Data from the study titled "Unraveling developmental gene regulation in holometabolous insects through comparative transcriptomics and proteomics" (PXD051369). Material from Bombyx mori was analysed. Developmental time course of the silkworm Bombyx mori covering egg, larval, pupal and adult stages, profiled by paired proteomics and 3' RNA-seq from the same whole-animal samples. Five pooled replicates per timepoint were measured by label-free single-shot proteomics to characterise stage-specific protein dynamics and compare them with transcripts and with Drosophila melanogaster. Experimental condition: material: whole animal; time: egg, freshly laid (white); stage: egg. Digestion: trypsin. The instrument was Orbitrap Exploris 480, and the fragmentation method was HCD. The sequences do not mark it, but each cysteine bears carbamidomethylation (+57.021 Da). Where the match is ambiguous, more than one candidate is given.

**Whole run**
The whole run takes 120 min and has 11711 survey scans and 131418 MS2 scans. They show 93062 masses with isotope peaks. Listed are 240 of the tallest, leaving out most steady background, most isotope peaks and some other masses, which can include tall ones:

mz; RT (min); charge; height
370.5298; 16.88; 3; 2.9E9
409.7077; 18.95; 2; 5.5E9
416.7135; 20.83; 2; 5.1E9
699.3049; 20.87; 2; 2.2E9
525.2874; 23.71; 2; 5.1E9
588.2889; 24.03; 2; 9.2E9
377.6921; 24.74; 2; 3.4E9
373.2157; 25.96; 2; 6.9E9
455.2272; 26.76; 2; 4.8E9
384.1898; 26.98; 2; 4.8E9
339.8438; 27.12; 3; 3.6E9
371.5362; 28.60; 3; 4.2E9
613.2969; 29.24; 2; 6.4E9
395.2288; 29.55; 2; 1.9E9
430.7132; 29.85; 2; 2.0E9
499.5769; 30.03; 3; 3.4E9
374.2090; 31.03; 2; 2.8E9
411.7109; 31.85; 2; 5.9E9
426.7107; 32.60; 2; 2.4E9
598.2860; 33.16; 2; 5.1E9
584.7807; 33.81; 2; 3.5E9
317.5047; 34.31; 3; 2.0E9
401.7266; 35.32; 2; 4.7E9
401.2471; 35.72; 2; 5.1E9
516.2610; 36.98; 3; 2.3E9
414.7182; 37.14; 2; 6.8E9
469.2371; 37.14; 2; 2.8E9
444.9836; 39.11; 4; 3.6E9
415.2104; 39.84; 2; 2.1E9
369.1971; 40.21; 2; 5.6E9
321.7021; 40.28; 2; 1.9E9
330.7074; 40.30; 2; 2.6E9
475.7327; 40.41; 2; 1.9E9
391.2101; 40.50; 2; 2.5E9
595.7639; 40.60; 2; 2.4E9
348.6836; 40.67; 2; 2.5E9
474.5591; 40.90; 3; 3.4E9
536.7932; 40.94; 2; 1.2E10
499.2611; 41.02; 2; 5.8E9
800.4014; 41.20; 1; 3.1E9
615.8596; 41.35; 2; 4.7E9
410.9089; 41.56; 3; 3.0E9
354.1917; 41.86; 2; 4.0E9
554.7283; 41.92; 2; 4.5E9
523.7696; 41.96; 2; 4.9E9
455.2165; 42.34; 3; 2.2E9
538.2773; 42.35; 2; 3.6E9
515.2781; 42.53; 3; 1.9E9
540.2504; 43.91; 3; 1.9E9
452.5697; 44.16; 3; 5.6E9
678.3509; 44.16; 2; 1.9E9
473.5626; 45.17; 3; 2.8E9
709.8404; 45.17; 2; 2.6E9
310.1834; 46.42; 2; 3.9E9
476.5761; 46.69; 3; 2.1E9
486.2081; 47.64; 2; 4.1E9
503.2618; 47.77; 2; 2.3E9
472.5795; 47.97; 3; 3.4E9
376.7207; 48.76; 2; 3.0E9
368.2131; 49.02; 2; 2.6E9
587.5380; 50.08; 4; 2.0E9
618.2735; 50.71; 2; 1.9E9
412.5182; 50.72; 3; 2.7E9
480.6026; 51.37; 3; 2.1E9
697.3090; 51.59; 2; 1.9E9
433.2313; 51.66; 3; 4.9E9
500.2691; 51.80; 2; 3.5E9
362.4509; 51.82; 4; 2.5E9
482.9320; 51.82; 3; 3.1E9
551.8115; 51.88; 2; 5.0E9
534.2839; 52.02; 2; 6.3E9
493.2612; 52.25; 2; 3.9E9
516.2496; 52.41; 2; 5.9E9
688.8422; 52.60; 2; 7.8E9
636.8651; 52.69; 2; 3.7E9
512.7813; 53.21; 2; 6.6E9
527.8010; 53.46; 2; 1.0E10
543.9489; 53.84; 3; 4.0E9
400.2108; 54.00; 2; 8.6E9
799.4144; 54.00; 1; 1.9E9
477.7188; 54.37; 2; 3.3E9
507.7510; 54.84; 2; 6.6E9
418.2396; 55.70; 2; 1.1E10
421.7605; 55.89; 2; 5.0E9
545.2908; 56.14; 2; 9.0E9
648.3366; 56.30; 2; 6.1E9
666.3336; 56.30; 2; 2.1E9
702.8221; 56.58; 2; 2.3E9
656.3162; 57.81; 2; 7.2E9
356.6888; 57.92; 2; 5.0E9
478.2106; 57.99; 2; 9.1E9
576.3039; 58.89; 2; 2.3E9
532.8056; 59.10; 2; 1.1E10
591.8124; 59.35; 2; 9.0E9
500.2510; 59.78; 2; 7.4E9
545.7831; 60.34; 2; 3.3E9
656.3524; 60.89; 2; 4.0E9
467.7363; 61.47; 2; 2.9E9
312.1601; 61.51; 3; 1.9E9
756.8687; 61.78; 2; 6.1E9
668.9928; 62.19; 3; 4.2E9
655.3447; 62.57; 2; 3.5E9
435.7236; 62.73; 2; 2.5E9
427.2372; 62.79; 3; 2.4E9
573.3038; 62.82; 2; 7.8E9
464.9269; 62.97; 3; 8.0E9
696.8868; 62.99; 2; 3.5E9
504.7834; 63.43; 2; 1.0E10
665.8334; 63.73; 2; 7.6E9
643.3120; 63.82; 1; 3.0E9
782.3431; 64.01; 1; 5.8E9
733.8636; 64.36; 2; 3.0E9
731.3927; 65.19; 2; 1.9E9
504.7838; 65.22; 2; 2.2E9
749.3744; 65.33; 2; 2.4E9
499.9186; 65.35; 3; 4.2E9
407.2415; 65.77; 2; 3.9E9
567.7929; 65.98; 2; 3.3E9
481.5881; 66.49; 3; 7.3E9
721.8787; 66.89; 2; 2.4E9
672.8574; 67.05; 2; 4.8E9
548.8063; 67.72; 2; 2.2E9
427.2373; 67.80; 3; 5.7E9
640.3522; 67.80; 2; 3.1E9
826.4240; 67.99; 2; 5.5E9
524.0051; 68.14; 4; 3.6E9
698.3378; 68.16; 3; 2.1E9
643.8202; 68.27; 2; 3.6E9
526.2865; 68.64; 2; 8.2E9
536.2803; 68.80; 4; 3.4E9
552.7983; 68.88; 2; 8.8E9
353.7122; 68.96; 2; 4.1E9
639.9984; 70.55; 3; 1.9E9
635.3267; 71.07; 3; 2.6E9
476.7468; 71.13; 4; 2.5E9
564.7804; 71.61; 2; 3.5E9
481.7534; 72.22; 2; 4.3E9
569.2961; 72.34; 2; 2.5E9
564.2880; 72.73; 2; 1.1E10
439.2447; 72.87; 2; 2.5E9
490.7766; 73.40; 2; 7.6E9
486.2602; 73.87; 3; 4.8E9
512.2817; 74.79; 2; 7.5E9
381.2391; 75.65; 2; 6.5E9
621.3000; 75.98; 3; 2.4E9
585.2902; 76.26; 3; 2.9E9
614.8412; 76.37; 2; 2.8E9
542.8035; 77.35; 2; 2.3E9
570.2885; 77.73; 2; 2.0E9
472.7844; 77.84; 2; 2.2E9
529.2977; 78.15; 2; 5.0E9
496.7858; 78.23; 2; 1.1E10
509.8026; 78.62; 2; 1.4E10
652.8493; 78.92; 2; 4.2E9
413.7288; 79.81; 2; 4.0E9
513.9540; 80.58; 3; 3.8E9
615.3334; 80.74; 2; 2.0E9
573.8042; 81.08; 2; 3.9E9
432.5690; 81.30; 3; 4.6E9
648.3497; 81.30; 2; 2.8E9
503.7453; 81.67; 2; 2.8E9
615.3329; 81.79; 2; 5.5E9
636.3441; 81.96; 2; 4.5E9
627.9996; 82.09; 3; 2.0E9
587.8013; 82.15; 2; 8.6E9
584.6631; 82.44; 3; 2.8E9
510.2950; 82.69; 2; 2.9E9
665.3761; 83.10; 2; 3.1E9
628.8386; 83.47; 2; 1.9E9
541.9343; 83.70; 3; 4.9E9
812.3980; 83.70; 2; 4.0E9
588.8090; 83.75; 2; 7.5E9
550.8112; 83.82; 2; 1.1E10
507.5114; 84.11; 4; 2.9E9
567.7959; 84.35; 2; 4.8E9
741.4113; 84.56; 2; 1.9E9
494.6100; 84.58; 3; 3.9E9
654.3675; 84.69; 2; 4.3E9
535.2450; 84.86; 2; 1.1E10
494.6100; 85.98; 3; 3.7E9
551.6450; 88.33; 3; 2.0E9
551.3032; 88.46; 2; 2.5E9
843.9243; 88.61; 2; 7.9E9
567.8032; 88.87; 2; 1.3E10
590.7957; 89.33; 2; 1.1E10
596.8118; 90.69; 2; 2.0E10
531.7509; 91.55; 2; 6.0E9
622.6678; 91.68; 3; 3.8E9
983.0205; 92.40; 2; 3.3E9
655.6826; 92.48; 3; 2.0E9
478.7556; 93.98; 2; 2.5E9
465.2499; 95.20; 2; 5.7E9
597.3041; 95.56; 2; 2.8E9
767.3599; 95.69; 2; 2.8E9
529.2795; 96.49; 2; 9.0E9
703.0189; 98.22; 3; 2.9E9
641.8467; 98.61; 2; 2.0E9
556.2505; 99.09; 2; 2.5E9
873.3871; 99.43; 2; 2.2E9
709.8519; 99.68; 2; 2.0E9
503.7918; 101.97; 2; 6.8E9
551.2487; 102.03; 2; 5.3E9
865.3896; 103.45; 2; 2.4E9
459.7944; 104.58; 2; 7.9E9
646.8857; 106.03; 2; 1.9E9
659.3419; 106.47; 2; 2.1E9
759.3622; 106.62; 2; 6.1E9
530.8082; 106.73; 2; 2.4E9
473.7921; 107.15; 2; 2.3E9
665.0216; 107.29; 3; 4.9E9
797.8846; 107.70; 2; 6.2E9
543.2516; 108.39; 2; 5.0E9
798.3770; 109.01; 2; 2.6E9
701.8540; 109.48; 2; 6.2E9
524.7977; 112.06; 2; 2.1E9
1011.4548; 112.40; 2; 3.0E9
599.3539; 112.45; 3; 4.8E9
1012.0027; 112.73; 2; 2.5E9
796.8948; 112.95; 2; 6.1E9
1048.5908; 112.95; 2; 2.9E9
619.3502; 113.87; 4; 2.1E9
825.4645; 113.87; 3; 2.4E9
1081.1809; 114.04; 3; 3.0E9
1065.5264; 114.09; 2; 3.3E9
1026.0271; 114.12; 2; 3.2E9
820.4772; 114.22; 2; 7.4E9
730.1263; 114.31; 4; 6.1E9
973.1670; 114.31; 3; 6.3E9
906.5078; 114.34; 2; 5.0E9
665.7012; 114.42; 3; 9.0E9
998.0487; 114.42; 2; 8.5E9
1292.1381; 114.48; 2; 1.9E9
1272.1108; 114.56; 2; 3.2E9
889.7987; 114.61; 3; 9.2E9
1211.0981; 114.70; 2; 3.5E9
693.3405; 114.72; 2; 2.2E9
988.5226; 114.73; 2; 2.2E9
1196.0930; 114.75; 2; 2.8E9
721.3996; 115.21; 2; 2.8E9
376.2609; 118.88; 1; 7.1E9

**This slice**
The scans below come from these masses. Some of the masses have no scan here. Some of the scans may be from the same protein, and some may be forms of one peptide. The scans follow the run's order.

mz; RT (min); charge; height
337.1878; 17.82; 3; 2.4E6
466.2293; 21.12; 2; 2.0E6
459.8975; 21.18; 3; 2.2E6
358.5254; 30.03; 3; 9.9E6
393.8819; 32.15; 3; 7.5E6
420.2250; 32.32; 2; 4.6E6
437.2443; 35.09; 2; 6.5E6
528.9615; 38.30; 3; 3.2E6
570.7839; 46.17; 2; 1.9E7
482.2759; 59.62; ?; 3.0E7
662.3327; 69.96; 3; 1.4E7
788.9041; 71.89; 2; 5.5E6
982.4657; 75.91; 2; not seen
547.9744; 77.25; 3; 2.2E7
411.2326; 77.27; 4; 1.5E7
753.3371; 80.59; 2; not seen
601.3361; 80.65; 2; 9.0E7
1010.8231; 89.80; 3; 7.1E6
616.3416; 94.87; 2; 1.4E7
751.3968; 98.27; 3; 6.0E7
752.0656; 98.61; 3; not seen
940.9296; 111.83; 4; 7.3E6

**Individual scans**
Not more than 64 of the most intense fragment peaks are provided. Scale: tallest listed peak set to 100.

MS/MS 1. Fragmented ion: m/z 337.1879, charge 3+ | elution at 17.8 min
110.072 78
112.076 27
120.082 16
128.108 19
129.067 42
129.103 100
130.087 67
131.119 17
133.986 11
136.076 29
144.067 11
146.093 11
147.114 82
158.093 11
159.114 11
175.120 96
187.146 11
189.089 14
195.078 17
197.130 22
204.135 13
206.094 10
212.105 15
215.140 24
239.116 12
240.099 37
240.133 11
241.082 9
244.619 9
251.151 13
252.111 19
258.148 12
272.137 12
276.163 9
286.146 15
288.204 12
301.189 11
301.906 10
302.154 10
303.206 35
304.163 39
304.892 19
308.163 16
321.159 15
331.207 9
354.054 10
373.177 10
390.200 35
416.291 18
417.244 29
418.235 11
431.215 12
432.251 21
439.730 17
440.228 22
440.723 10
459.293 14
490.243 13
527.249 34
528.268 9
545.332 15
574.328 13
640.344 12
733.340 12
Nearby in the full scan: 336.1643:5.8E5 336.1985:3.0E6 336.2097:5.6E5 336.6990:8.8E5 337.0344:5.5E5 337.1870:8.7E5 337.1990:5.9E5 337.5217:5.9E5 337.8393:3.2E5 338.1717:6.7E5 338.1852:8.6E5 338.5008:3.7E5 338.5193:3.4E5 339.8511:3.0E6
Peptide: IQQIHNEK 95%
Protein: K Homology domain-containing protein (A0A8R2QUL6)
Assigned peaks:
H immonium: 110.072
y1-18: 129.103
y1-17: 130.087
y1: 147.114
y2-18: 258.148
y3-17: 373.177
y3: 390.200
y7-18^2+: 439.730
y7-17^2+: 440.228
y4: 527.249
y5: 640.344

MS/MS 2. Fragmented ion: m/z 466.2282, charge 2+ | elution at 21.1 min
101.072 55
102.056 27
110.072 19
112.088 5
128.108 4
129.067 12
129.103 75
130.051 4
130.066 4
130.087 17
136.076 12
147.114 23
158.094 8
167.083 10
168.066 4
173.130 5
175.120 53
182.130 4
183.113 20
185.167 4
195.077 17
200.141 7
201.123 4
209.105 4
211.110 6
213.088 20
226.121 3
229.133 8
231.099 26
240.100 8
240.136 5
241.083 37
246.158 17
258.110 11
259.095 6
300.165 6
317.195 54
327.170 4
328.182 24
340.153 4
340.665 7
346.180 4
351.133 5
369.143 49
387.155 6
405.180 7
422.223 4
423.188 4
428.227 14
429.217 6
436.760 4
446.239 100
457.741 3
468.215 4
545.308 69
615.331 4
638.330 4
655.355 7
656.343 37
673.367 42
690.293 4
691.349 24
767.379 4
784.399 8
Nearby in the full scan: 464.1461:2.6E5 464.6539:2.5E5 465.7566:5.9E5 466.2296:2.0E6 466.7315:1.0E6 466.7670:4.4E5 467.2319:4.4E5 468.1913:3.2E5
Peptide: EEQVEAAR 99%
Protein: K Homology domain-containing protein (A0A8R2QUL6)
Assigned peaks:
Q immonium: 101.072
a1: 102.056
R-17 immonium: 112.088
y1-17: 158.094
y1: 175.120
y2-17: 229.133
a2: 231.099
internal EQ-18: 240.100
b2-18: 241.083
y2: 246.158
internal EQ: 258.110
b2: 259.095
y3-17: 300.165
y3: 317.195
y6-18^2+: 328.182
b3-18: 369.143
b3: 387.155
y4-18: 428.227
y4-17: 429.217
y4: 446.239
b4-18: 468.215
y5: 545.308
y6-18: 655.355
y6-17: 656.343
y6: 673.367
y7-18: 784.399

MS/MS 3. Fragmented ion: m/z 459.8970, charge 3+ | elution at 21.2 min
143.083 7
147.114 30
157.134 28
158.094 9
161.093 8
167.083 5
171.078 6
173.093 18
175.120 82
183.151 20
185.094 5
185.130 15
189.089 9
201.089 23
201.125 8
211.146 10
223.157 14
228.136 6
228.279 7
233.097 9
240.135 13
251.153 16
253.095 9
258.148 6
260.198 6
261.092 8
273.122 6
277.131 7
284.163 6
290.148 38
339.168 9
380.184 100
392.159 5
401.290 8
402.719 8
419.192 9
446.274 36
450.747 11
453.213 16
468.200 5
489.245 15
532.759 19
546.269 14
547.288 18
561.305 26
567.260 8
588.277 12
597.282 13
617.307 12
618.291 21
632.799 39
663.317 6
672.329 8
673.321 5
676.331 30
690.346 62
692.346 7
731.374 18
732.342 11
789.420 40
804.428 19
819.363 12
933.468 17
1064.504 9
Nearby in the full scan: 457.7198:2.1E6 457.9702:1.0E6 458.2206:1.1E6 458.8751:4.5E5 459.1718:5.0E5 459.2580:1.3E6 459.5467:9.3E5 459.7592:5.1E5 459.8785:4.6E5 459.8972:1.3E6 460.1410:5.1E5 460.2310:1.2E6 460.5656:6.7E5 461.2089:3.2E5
Peptide: IAEMEKEKEDR 99%
Protein: K Homology domain-containing protein (A0A8R2QUL6)
Assigned peaks:
a2: 157.134
y1-17: 158.094
y1: 175.120
b2: 185.130
y2-17: 273.122
y2: 290.148
y6^2+: 402.719
y3: 419.192
y8^2+: 532.759
y4: 547.288
y9-18^2+: 588.277
y9^2+: 597.282
y10^2+: 632.799
y5: 676.331
y6: 804.428
y7: 933.468
y8: 1064.504

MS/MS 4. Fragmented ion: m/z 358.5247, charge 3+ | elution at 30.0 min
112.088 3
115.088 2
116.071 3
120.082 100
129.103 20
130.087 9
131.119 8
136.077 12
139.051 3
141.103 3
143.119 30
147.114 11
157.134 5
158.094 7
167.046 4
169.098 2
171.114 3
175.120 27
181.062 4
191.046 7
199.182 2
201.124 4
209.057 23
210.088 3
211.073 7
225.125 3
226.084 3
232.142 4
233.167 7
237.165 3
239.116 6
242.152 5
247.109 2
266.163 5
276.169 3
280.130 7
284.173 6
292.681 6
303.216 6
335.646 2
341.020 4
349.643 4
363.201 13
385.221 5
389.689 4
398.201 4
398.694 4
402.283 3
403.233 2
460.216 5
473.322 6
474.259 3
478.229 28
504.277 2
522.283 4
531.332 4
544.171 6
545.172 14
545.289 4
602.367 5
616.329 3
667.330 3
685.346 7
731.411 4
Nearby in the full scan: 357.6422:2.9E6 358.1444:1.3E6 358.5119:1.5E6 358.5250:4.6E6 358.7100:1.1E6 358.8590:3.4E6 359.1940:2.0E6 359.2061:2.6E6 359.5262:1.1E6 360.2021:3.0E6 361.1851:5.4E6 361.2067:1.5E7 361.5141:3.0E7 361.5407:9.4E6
Peptide: ENVEEAVKR 90%
Protein: K Homology domain-containing protein (A0A8R2QUL6)
Assigned peaks:
R-17 immonium: 112.088
y1-17: 158.094
y1: 175.120
b2-18: 226.084
y4^2+: 237.165
y5-18^2+: 292.681
y2: 303.216
y3: 402.283
y4: 473.322
y5: 602.367
y6: 731.411

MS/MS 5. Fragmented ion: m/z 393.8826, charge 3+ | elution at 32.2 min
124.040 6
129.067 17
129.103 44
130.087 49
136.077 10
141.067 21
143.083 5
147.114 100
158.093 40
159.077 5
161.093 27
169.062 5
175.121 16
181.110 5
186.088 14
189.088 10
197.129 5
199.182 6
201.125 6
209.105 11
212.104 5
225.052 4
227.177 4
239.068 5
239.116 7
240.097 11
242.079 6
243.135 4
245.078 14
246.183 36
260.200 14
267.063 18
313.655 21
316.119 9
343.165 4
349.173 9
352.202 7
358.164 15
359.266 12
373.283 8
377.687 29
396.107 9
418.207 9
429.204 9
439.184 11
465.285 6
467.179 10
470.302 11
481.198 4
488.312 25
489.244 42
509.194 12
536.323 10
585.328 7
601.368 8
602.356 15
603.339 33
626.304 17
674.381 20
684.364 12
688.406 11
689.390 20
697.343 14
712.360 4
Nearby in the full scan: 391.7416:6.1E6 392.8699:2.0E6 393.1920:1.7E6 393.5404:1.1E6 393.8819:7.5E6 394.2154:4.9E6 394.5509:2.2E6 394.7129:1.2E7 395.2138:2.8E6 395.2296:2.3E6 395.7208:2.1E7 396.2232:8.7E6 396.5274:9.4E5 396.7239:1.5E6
Peptide: QQLLAHANER 99%
Protein: K Homology domain-containing protein (A0A8R2QUL6)
Assigned peaks:
y1-17: 158.093
y1: 175.121
b2-18: 239.116
b2-17: 240.097
y5^2+: 313.655
y6^2+: 349.173
b3-18: 352.202
y3: 418.207
b4-18: 465.285
y4: 489.244
b5-18: 536.323
y5: 626.304
y6: 697.343
Looks chimeric with: NADELVK, 2+, precursor 394.71. Ions: y1 147.114, b2 186.088, y2 246.183, y3 359.266, y4 488.312, y5 603.339, y6 674.381

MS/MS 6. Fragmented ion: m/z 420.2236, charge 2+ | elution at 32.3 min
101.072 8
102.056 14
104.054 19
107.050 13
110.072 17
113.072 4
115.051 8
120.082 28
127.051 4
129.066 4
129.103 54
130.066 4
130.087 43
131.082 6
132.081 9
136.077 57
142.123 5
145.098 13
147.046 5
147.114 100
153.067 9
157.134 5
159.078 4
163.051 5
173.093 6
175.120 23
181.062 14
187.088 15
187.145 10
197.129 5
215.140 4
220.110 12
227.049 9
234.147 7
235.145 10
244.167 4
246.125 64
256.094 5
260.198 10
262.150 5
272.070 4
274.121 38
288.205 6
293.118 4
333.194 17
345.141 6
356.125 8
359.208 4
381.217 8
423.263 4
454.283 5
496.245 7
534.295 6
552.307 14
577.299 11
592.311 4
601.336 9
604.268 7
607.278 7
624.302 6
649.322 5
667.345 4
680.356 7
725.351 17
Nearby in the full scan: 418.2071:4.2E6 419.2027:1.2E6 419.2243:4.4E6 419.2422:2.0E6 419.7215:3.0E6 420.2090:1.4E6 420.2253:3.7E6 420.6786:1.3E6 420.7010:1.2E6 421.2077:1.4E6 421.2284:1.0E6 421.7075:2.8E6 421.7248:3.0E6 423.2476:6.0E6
Peptide: ITQDFSK isolated at M+1 99%
Protein: K Homology domain-containing protein (A0A8R2QUL6)
Assigned peaks:
Q immonium: 101.072
F immonium: 120.082
y1-18: 129.103
y1-17: 130.087
y1: 147.114
a2: 187.145
b2-18: 197.129
b2: 215.140
y2: 234.147
internal TQD: 345.141
y3: 381.217
y4: 496.245
y5-17: 607.278
y5: 624.302
y6: 725.351

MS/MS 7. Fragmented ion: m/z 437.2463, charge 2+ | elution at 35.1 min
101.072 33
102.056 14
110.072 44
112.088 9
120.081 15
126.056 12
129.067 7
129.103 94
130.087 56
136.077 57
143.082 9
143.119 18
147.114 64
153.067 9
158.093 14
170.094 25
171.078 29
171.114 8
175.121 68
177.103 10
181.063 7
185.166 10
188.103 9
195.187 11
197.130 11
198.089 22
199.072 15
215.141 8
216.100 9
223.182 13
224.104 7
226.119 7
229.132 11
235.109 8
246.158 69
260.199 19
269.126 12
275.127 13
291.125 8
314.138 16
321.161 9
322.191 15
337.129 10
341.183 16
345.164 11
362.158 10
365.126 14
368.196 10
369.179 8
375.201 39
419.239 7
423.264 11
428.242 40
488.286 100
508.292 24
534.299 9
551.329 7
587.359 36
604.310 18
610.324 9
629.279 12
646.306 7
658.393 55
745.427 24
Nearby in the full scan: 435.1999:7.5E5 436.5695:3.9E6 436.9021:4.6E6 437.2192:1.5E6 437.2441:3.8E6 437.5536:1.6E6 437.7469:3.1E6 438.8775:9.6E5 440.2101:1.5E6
Peptide: QSAVLEAR 99%
Protein: K Homology domain-containing protein (A0A8R2QUL6)
Assigned peaks:
a1: 101.072
E immonium: 102.056
R-17 immonium: 112.088
internal AV-28: 143.119
y1-17: 158.093
internal AV: 171.114
y1: 175.121
a2: 188.103
b2-18: 198.089
b2-17: 199.072
b2: 216.100
y2-17: 229.132
y2: 246.158
b3-18: 269.126
b4-18: 368.196
b4-17: 369.179
y3: 375.201
precursor-18^2+: 428.242
y4: 488.286
y5: 587.359
b6-18: 610.324
y6: 658.393
y7: 745.427

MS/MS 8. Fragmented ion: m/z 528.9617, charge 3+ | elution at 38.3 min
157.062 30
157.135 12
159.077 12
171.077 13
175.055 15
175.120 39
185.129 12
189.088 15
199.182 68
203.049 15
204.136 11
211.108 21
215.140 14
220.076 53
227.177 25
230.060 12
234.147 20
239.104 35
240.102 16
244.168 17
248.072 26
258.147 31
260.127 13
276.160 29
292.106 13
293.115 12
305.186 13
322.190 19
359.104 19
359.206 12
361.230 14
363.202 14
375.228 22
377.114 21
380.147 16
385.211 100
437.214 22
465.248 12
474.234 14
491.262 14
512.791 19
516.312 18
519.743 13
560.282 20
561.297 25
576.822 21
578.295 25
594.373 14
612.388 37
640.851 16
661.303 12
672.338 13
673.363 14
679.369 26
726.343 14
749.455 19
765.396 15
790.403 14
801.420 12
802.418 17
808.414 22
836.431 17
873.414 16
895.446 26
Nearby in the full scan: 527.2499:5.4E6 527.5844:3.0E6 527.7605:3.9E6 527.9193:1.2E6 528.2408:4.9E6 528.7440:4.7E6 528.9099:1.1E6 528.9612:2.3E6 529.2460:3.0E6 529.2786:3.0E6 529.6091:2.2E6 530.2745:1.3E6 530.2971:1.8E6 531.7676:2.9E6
Peptide: RQILTHFQQQASK 99%
Protein: K Homology domain-containing protein (A0A8R2QUL6)
Assigned peaks:
y2: 234.147
y3: 305.186
b6^2+: 375.228
b8^2+: 512.791
y5: 561.297
b9^2+: 576.822
b5-18: 594.373
b5: 612.388
b10^2+: 640.851
y6-17: 672.338
b6: 749.455
y7: 836.431

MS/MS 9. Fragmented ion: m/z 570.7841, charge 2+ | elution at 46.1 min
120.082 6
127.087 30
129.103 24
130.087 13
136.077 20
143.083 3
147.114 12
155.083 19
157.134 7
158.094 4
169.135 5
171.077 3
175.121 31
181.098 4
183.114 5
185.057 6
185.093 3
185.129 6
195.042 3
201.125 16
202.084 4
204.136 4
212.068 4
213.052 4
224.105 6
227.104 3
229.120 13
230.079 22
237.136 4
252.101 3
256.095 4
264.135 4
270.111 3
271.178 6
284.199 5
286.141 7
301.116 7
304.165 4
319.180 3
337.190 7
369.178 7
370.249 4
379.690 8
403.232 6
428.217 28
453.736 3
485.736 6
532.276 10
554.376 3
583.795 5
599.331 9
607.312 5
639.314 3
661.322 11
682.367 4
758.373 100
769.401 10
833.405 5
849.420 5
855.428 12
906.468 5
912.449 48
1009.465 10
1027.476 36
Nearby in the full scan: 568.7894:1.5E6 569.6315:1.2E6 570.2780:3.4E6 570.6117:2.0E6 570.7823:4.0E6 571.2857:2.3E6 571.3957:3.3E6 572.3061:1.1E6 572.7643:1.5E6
Peptide: IDGPPEEVER 99%
Protein: K Homology domain-containing protein (A0A8R2QUL6)
Assigned peaks:
internal GP-28: 127.087
internal GP: 155.083
y1-17: 158.094
y1: 175.121
a2: 201.125
internal PE: 227.104
b2: 229.120
internal DGP: 270.111
b3: 286.141
y2: 304.165
y6^2+: 379.690
y3: 403.232
y7^2+: 428.217
y4: 532.276
y5: 661.322
y6: 758.373
y7: 855.428
y8: 912.449
y9-18: 1009.465
y9: 1027.476

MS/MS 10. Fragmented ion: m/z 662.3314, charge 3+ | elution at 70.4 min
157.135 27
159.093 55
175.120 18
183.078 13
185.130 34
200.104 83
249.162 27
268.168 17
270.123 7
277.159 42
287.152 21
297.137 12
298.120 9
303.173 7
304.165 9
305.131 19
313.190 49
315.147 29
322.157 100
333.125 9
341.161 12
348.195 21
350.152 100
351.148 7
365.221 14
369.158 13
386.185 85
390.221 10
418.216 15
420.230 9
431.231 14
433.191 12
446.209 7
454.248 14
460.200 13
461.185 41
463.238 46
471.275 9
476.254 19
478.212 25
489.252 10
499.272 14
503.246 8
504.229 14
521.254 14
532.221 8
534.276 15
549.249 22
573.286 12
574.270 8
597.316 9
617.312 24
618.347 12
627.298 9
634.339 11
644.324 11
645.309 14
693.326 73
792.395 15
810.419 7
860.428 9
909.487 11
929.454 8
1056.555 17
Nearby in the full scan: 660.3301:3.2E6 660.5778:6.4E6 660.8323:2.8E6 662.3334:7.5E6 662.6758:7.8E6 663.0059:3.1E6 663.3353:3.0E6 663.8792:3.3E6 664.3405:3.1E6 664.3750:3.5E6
Peptide: VGSSLHTQVFHVPYEER 75%; or something else 25%
Protein: K Homology domain-containing protein (A0A8R2QUL6), if the peptide is right
Assigned peaks:
y1: 175.120
y2: 304.165
b11^2+: 597.316
y5: 693.326
y6: 792.395
b8: 810.419
b9: 909.487
y7: 929.454
b10: 1056.555

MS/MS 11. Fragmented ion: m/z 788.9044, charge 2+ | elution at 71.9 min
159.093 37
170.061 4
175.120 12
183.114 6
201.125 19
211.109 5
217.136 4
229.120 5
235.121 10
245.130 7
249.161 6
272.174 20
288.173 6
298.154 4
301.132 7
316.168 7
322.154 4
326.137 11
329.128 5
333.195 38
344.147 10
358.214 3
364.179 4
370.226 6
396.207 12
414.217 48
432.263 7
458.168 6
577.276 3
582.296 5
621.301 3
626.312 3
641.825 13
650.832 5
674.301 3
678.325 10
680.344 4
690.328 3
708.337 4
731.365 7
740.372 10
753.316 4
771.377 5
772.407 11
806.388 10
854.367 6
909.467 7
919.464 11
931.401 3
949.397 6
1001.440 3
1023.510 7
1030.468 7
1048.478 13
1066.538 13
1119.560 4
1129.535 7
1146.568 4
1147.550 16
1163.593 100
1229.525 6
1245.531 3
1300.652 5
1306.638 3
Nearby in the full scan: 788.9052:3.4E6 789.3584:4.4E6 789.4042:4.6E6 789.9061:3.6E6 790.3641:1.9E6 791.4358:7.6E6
Peptide: IYHPFIQGPYGER 99%
Protein: K Homology domain-containing protein (A0A8R2QUL6)
Assigned peaks:
y1: 175.120
internal PF-28: 217.136
internal HP: 235.121
internal PF: 245.130
a2: 249.161
internal YH: 301.132
internal PFI: 358.214
b3-18: 396.207
b3: 414.217
y10^2+: 582.296
y5: 621.301
y11-18^2+: 641.825
y11^2+: 650.832
y6: 678.325
y7: 806.388
y8: 919.464
y9: 1066.538
y10-17: 1146.568
y10: 1163.593
y11: 1300.652

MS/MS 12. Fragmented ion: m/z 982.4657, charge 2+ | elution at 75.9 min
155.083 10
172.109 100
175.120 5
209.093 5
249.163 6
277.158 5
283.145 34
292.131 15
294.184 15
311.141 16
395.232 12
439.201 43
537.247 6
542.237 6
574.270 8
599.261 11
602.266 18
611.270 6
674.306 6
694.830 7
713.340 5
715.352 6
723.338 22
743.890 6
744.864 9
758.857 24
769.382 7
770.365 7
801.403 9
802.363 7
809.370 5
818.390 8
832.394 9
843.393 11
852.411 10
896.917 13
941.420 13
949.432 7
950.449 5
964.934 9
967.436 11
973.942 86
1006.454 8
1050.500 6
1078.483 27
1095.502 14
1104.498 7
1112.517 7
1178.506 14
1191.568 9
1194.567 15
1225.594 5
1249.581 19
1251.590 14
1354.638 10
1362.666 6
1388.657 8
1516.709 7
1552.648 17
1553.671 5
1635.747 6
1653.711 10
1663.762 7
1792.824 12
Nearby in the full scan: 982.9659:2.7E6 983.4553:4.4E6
Peptide: RGEPDDDIITIQGYEDK 60%; or something else 40%
Protein: K Homology domain-containing protein (A0A8R2QUL6), if the peptide is right
Assigned peaks:
b5-18: 537.247
y5: 611.270
y14-18^2+: 802.363
b15-17^2+: 843.393
y7: 852.411
precursor-17^2+: 973.942
b10-17: 1095.502
b10: 1112.517
b11: 1225.594

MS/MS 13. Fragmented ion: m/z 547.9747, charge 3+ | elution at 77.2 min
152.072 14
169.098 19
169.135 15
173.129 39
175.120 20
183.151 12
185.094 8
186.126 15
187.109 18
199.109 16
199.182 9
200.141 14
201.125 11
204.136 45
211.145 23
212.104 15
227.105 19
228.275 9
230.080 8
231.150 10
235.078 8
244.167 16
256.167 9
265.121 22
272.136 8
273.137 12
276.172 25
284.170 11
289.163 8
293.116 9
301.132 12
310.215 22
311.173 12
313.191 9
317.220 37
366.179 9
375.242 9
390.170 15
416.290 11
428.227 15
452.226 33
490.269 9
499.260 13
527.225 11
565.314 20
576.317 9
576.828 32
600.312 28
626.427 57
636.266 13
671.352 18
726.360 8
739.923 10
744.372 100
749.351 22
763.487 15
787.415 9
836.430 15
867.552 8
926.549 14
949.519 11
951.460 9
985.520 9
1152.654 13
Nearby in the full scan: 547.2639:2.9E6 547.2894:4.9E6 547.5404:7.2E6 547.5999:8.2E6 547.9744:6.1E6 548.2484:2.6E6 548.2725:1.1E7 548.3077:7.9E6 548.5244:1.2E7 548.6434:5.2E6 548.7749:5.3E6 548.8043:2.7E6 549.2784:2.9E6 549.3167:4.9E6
Peptide: FKVDPEYHPLVIGK 99%
Protein: K Homology domain-containing protein (A0A8R2QUL6)
Assigned peaks:
y2-18: 186.126
y2-17: 187.109
y2: 204.136
b2: 276.172
internal PLV: 310.215
y3: 317.220
b3: 375.242
internal PEY: 390.170
y4: 416.290
b4: 490.269
internal PEYH: 527.225
y10^2+: 576.828
y6: 626.427
y7: 763.487
y8: 926.549
y10: 1152.654

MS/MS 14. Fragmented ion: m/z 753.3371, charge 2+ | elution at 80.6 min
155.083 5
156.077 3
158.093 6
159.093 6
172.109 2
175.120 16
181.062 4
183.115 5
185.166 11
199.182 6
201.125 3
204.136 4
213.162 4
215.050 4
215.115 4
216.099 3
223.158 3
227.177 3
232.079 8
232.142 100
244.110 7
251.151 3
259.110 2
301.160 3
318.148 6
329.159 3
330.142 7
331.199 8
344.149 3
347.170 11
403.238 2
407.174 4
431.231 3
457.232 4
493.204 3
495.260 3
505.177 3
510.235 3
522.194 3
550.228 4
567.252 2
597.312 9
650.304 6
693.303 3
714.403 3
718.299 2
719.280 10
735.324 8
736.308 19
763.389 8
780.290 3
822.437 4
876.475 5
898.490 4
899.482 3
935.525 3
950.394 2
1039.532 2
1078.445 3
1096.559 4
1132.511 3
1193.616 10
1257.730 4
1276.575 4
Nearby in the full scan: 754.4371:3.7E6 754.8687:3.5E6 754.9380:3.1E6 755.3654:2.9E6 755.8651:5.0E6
Peptide: not identified

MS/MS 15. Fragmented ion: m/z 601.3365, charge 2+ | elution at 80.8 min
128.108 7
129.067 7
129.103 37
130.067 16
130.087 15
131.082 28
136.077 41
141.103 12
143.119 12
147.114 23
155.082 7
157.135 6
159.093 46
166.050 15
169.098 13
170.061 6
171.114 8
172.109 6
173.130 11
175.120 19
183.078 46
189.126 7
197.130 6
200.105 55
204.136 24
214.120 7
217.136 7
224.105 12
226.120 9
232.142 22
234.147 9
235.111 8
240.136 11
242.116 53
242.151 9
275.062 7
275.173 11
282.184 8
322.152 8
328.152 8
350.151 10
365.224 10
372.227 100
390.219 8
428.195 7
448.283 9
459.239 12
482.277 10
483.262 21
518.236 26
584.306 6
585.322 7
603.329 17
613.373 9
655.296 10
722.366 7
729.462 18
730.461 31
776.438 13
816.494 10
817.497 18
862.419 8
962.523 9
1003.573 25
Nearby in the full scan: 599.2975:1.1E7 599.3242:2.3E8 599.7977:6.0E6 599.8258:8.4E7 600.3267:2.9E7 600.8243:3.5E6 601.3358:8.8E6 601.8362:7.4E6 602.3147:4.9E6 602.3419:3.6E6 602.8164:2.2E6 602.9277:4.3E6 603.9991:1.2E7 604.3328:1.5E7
Peptide: AQWSPALTISK 99%
Protein: E2 ubiquitin-conjugating enzyme (A0A8R2APC3)
Assigned peaks:
y1-18: 129.103
y1-17: 130.087
y1: 147.114
W immonium: 159.093
a2: 172.109
b2-17: 183.078
b2: 200.105
y2: 234.147
internal PAL: 282.184
y7^2+: 365.224
y4: 448.283
y7: 729.462
y8: 816.494

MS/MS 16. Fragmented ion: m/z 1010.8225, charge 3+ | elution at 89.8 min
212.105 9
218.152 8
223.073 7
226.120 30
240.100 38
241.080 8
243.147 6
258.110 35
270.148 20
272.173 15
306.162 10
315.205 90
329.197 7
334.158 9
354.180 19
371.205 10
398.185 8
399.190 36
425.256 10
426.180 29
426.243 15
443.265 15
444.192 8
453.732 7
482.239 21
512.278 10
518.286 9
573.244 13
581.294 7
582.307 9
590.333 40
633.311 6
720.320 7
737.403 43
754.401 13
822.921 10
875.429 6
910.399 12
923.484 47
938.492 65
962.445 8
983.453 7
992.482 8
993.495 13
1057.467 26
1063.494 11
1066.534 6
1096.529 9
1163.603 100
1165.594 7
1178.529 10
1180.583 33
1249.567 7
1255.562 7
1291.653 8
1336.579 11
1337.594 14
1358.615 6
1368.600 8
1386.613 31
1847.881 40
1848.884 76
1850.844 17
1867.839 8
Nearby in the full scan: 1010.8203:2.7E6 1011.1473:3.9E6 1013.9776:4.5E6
Peptide: APDTASTHEFPTMPGAQQPQPSPAAWGPR 90%
Protein: K Homology domain-containing protein (A0A8R2QUL6)
Assigned peaks:
internal PGA: 226.120
y2: 272.173
y3: 329.197
internal QQP: 354.180
internal QQPQ: 482.239
y11^2+: 582.307
y7: 754.401
y16^2+: 822.921
b9: 910.399
y9: 938.492
b10: 1057.467
y10: 1066.534
y11: 1163.603
b23-18^2+: 1178.529
b25-18^2+: 1249.567
b12: 1255.562
y12: 1291.653
a13: 1358.615
b13-18: 1368.600
b13: 1386.613
b18-17: 1850.844
b18: 1867.839

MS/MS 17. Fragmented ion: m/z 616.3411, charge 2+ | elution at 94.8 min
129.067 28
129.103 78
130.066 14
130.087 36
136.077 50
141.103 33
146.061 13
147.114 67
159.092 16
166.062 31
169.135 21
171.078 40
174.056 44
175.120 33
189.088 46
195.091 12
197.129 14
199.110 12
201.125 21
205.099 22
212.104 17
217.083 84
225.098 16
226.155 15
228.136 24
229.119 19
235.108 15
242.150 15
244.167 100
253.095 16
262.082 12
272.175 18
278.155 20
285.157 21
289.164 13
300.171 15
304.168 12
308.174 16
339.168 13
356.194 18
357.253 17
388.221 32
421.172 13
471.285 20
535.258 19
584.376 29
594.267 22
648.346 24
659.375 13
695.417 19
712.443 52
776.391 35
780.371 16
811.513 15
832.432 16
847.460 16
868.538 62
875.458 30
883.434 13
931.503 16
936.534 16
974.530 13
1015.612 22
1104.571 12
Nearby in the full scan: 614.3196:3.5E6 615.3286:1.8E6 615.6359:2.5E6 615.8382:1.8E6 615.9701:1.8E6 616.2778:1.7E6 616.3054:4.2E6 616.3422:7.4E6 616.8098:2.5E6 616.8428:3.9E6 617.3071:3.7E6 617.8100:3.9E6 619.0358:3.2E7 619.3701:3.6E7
Peptide: TDFGVQINLPK 99%
Protein: K Homology domain-containing protein (A0A8R2QUL6)
Assigned peaks:
y1-18: 129.103
y1-17: 130.087
y1: 147.114
a2: 189.088
b2: 217.083
y2-18: 226.155
y2: 244.167
internal GVQ: 285.157
internal FGV: 304.168
internal QIN: 356.194
y3: 357.253
b4: 421.172
y4: 471.285
y5: 584.376
y6-17: 695.417
y6: 712.443
y7: 811.513
y8: 868.538
y9: 1015.612

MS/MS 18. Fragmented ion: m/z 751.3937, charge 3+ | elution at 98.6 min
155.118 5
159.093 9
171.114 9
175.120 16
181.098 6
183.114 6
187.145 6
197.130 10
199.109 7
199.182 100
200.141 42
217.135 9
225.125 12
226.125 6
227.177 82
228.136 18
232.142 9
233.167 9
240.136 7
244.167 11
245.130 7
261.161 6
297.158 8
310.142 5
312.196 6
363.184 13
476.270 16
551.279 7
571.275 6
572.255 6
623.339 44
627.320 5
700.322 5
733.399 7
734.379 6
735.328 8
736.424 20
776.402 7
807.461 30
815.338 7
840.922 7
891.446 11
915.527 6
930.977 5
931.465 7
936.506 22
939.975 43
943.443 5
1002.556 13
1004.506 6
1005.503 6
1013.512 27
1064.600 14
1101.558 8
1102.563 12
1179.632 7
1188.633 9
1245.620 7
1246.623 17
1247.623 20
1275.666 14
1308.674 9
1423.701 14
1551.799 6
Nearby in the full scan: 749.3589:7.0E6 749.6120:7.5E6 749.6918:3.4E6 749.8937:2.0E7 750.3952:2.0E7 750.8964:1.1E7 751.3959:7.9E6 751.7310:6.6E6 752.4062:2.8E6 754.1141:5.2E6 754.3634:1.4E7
Peptide: IIFPTEKDEDKEAIFIMGR 99%
Protein: K Homology domain-containing protein (A0A8R2QUL6)
Assigned peaks:
internal PT-28: 171.114
y1: 175.120
internal PT-18: 181.098
internal PT: 199.109
a2: 199.182
internal FP-28: 217.135
b2: 227.177
y2: 232.142
internal IF-28: 233.167
internal FP: 245.130
internal IF: 261.161
y3: 363.184
y4: 476.270
internal PTEKD: 571.275
y5: 623.339
internal PTEKDE: 700.322
y6: 736.424
y13^2+: 776.402
y7: 807.461
y14^2+: 840.922
y15^2+: 891.446
y16-18^2+: 930.977
y16-17^2+: 931.465
y8: 936.506
y16^2+: 939.975
y17-18^2+: 1004.506
y17^2+: 1013.512
y9: 1064.600
y10: 1179.632
y11: 1308.674
y12: 1423.701
y13: 1551.799

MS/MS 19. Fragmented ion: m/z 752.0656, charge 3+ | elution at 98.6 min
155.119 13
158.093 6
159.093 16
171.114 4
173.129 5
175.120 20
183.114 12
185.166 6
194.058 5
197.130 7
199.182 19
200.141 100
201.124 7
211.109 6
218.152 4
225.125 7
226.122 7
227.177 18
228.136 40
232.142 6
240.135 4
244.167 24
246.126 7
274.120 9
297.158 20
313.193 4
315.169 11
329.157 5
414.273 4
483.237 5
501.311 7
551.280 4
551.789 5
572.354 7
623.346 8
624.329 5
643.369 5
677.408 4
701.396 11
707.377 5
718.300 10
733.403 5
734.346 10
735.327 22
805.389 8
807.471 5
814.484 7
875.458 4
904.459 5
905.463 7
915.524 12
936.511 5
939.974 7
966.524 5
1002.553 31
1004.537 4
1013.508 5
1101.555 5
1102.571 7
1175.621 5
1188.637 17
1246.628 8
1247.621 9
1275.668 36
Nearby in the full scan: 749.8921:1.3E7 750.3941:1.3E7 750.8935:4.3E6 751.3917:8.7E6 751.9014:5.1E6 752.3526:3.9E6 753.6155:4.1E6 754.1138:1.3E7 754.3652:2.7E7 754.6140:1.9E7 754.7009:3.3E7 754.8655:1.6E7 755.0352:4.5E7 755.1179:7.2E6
Peptide: IIFPTEKDEDKEAIFIMGR isolated at M+2 99%
Protein: K Homology domain-containing protein (A0A8R2QUL6)
Assigned peaks:
y1-17: 158.093
y1: 175.120
a2: 199.182
b2: 227.177
y2: 232.142
b5: 572.354
y5: 623.346
b6: 701.396
y7: 807.471
y8: 936.511
y16^2+: 939.974
y17^2+: 1013.508

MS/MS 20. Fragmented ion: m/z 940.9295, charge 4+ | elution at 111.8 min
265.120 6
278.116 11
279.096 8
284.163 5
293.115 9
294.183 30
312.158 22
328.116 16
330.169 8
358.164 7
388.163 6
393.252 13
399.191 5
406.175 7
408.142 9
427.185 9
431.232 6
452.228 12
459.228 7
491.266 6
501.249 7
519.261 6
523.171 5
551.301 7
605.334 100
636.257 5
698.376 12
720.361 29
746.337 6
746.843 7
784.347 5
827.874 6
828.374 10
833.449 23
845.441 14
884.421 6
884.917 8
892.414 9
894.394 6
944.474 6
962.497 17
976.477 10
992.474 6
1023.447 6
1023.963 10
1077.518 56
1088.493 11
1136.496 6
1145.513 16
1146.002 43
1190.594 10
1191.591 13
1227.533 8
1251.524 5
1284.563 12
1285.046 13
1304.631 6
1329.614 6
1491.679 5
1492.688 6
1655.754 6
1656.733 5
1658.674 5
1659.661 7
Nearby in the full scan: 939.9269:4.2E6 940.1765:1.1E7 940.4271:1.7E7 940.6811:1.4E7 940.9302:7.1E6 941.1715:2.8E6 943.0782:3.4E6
Peptide: unidentified
Seems to contain ions of: GFNSLLGSHYDHYYLDYEDYNIDEIDPDVFK, 4+, precursor 939.93. Ions: y2 294.183, y3 393.252, b4 406.175, y5 605.334, y6 720.361, y10 1190.594, y11 1304.631

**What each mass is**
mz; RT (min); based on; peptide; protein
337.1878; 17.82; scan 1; IQQIHNEK; K Homology domain-containing protein (A0A8R2QUL6)
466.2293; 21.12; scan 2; EEQVEAAR; K Homology domain-containing protein (A0A8R2QUL6)
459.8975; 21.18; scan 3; IAEMEKEKEDR; K Homology domain-containing protein (A0A8R2QUL6)
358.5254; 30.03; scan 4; ENVEEAVKR; K Homology domain-containing protein (A0A8R2QUL6)
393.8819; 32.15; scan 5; QQLLAHANER; K Homology domain-containing protein (A0A8R2QUL6)
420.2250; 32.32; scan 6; ITQDFSK isolated at M+1; K Homology domain-containing protein (A0A8R2QUL6)
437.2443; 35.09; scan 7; QSAVLEAR; K Homology domain-containing protein (A0A8R2QUL6)
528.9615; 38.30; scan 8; RQILTHFQQQASK; K Homology domain-containing protein (A0A8R2QUL6)
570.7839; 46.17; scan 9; IDGPPEEVER; K Homology domain-containing protein (A0A8R2QUL6)
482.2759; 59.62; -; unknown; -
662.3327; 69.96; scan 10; VGSSLHTQVFHVPYEER (uncertain); K Homology domain-containing protein (A0A8R2QUL6), if the peptide is right
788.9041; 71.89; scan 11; IYHPFIQGPYGER; K Homology domain-containing protein (A0A8R2QUL6)
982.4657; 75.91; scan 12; RGEPDDDIITIQGYEDK (uncertain); K Homology domain-containing protein (A0A8R2QUL6), if the peptide is right
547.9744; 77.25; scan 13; FKVDPEYHPLVIGK; K Homology domain-containing protein (A0A8R2QUL6)
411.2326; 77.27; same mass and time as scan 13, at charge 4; FKVDPEYHPLVIGK; K Homology domain-containing protein (A0A8R2QUL6)
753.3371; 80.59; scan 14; unknown; -
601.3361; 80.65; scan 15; AQWSPALTISK; E2 ubiquitin-conjugating enzyme (A0A8R2APC3)
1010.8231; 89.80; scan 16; APDTASTHEFPTMPGAQQPQPSPAAWGPR; K Homology domain-containing protein (A0A8R2QUL6)
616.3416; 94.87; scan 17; TDFGVQINLPK; K Homology domain-containing protein (A0A8R2QUL6)
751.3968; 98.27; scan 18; IIFPTEKDEDKEAIFIMGR; K Homology domain-containing protein (A0A8R2QUL6)
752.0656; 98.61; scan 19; IIFPTEKDEDKEAIFIMGR isolated at M+2; K Homology domain-containing protein (A0A8R2QUL6)
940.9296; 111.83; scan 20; unknown; -

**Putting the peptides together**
- Scans 1, 2, 3, 4, 5, 6, 7, 8, 9, 11, 13, 16, 17, 18 and 19: 14 peptides of K Homology domain-containing protein (A0A8R2QUL6). These scans cover residues 128-148, 227-239, 385-391, 405-414, 628-644, 708-717, 755-781, 1015-1025, 1034-1047, 1057-1067 and 1217-1245 of its 1246 residues. Scans 10 and 12 may belong here too.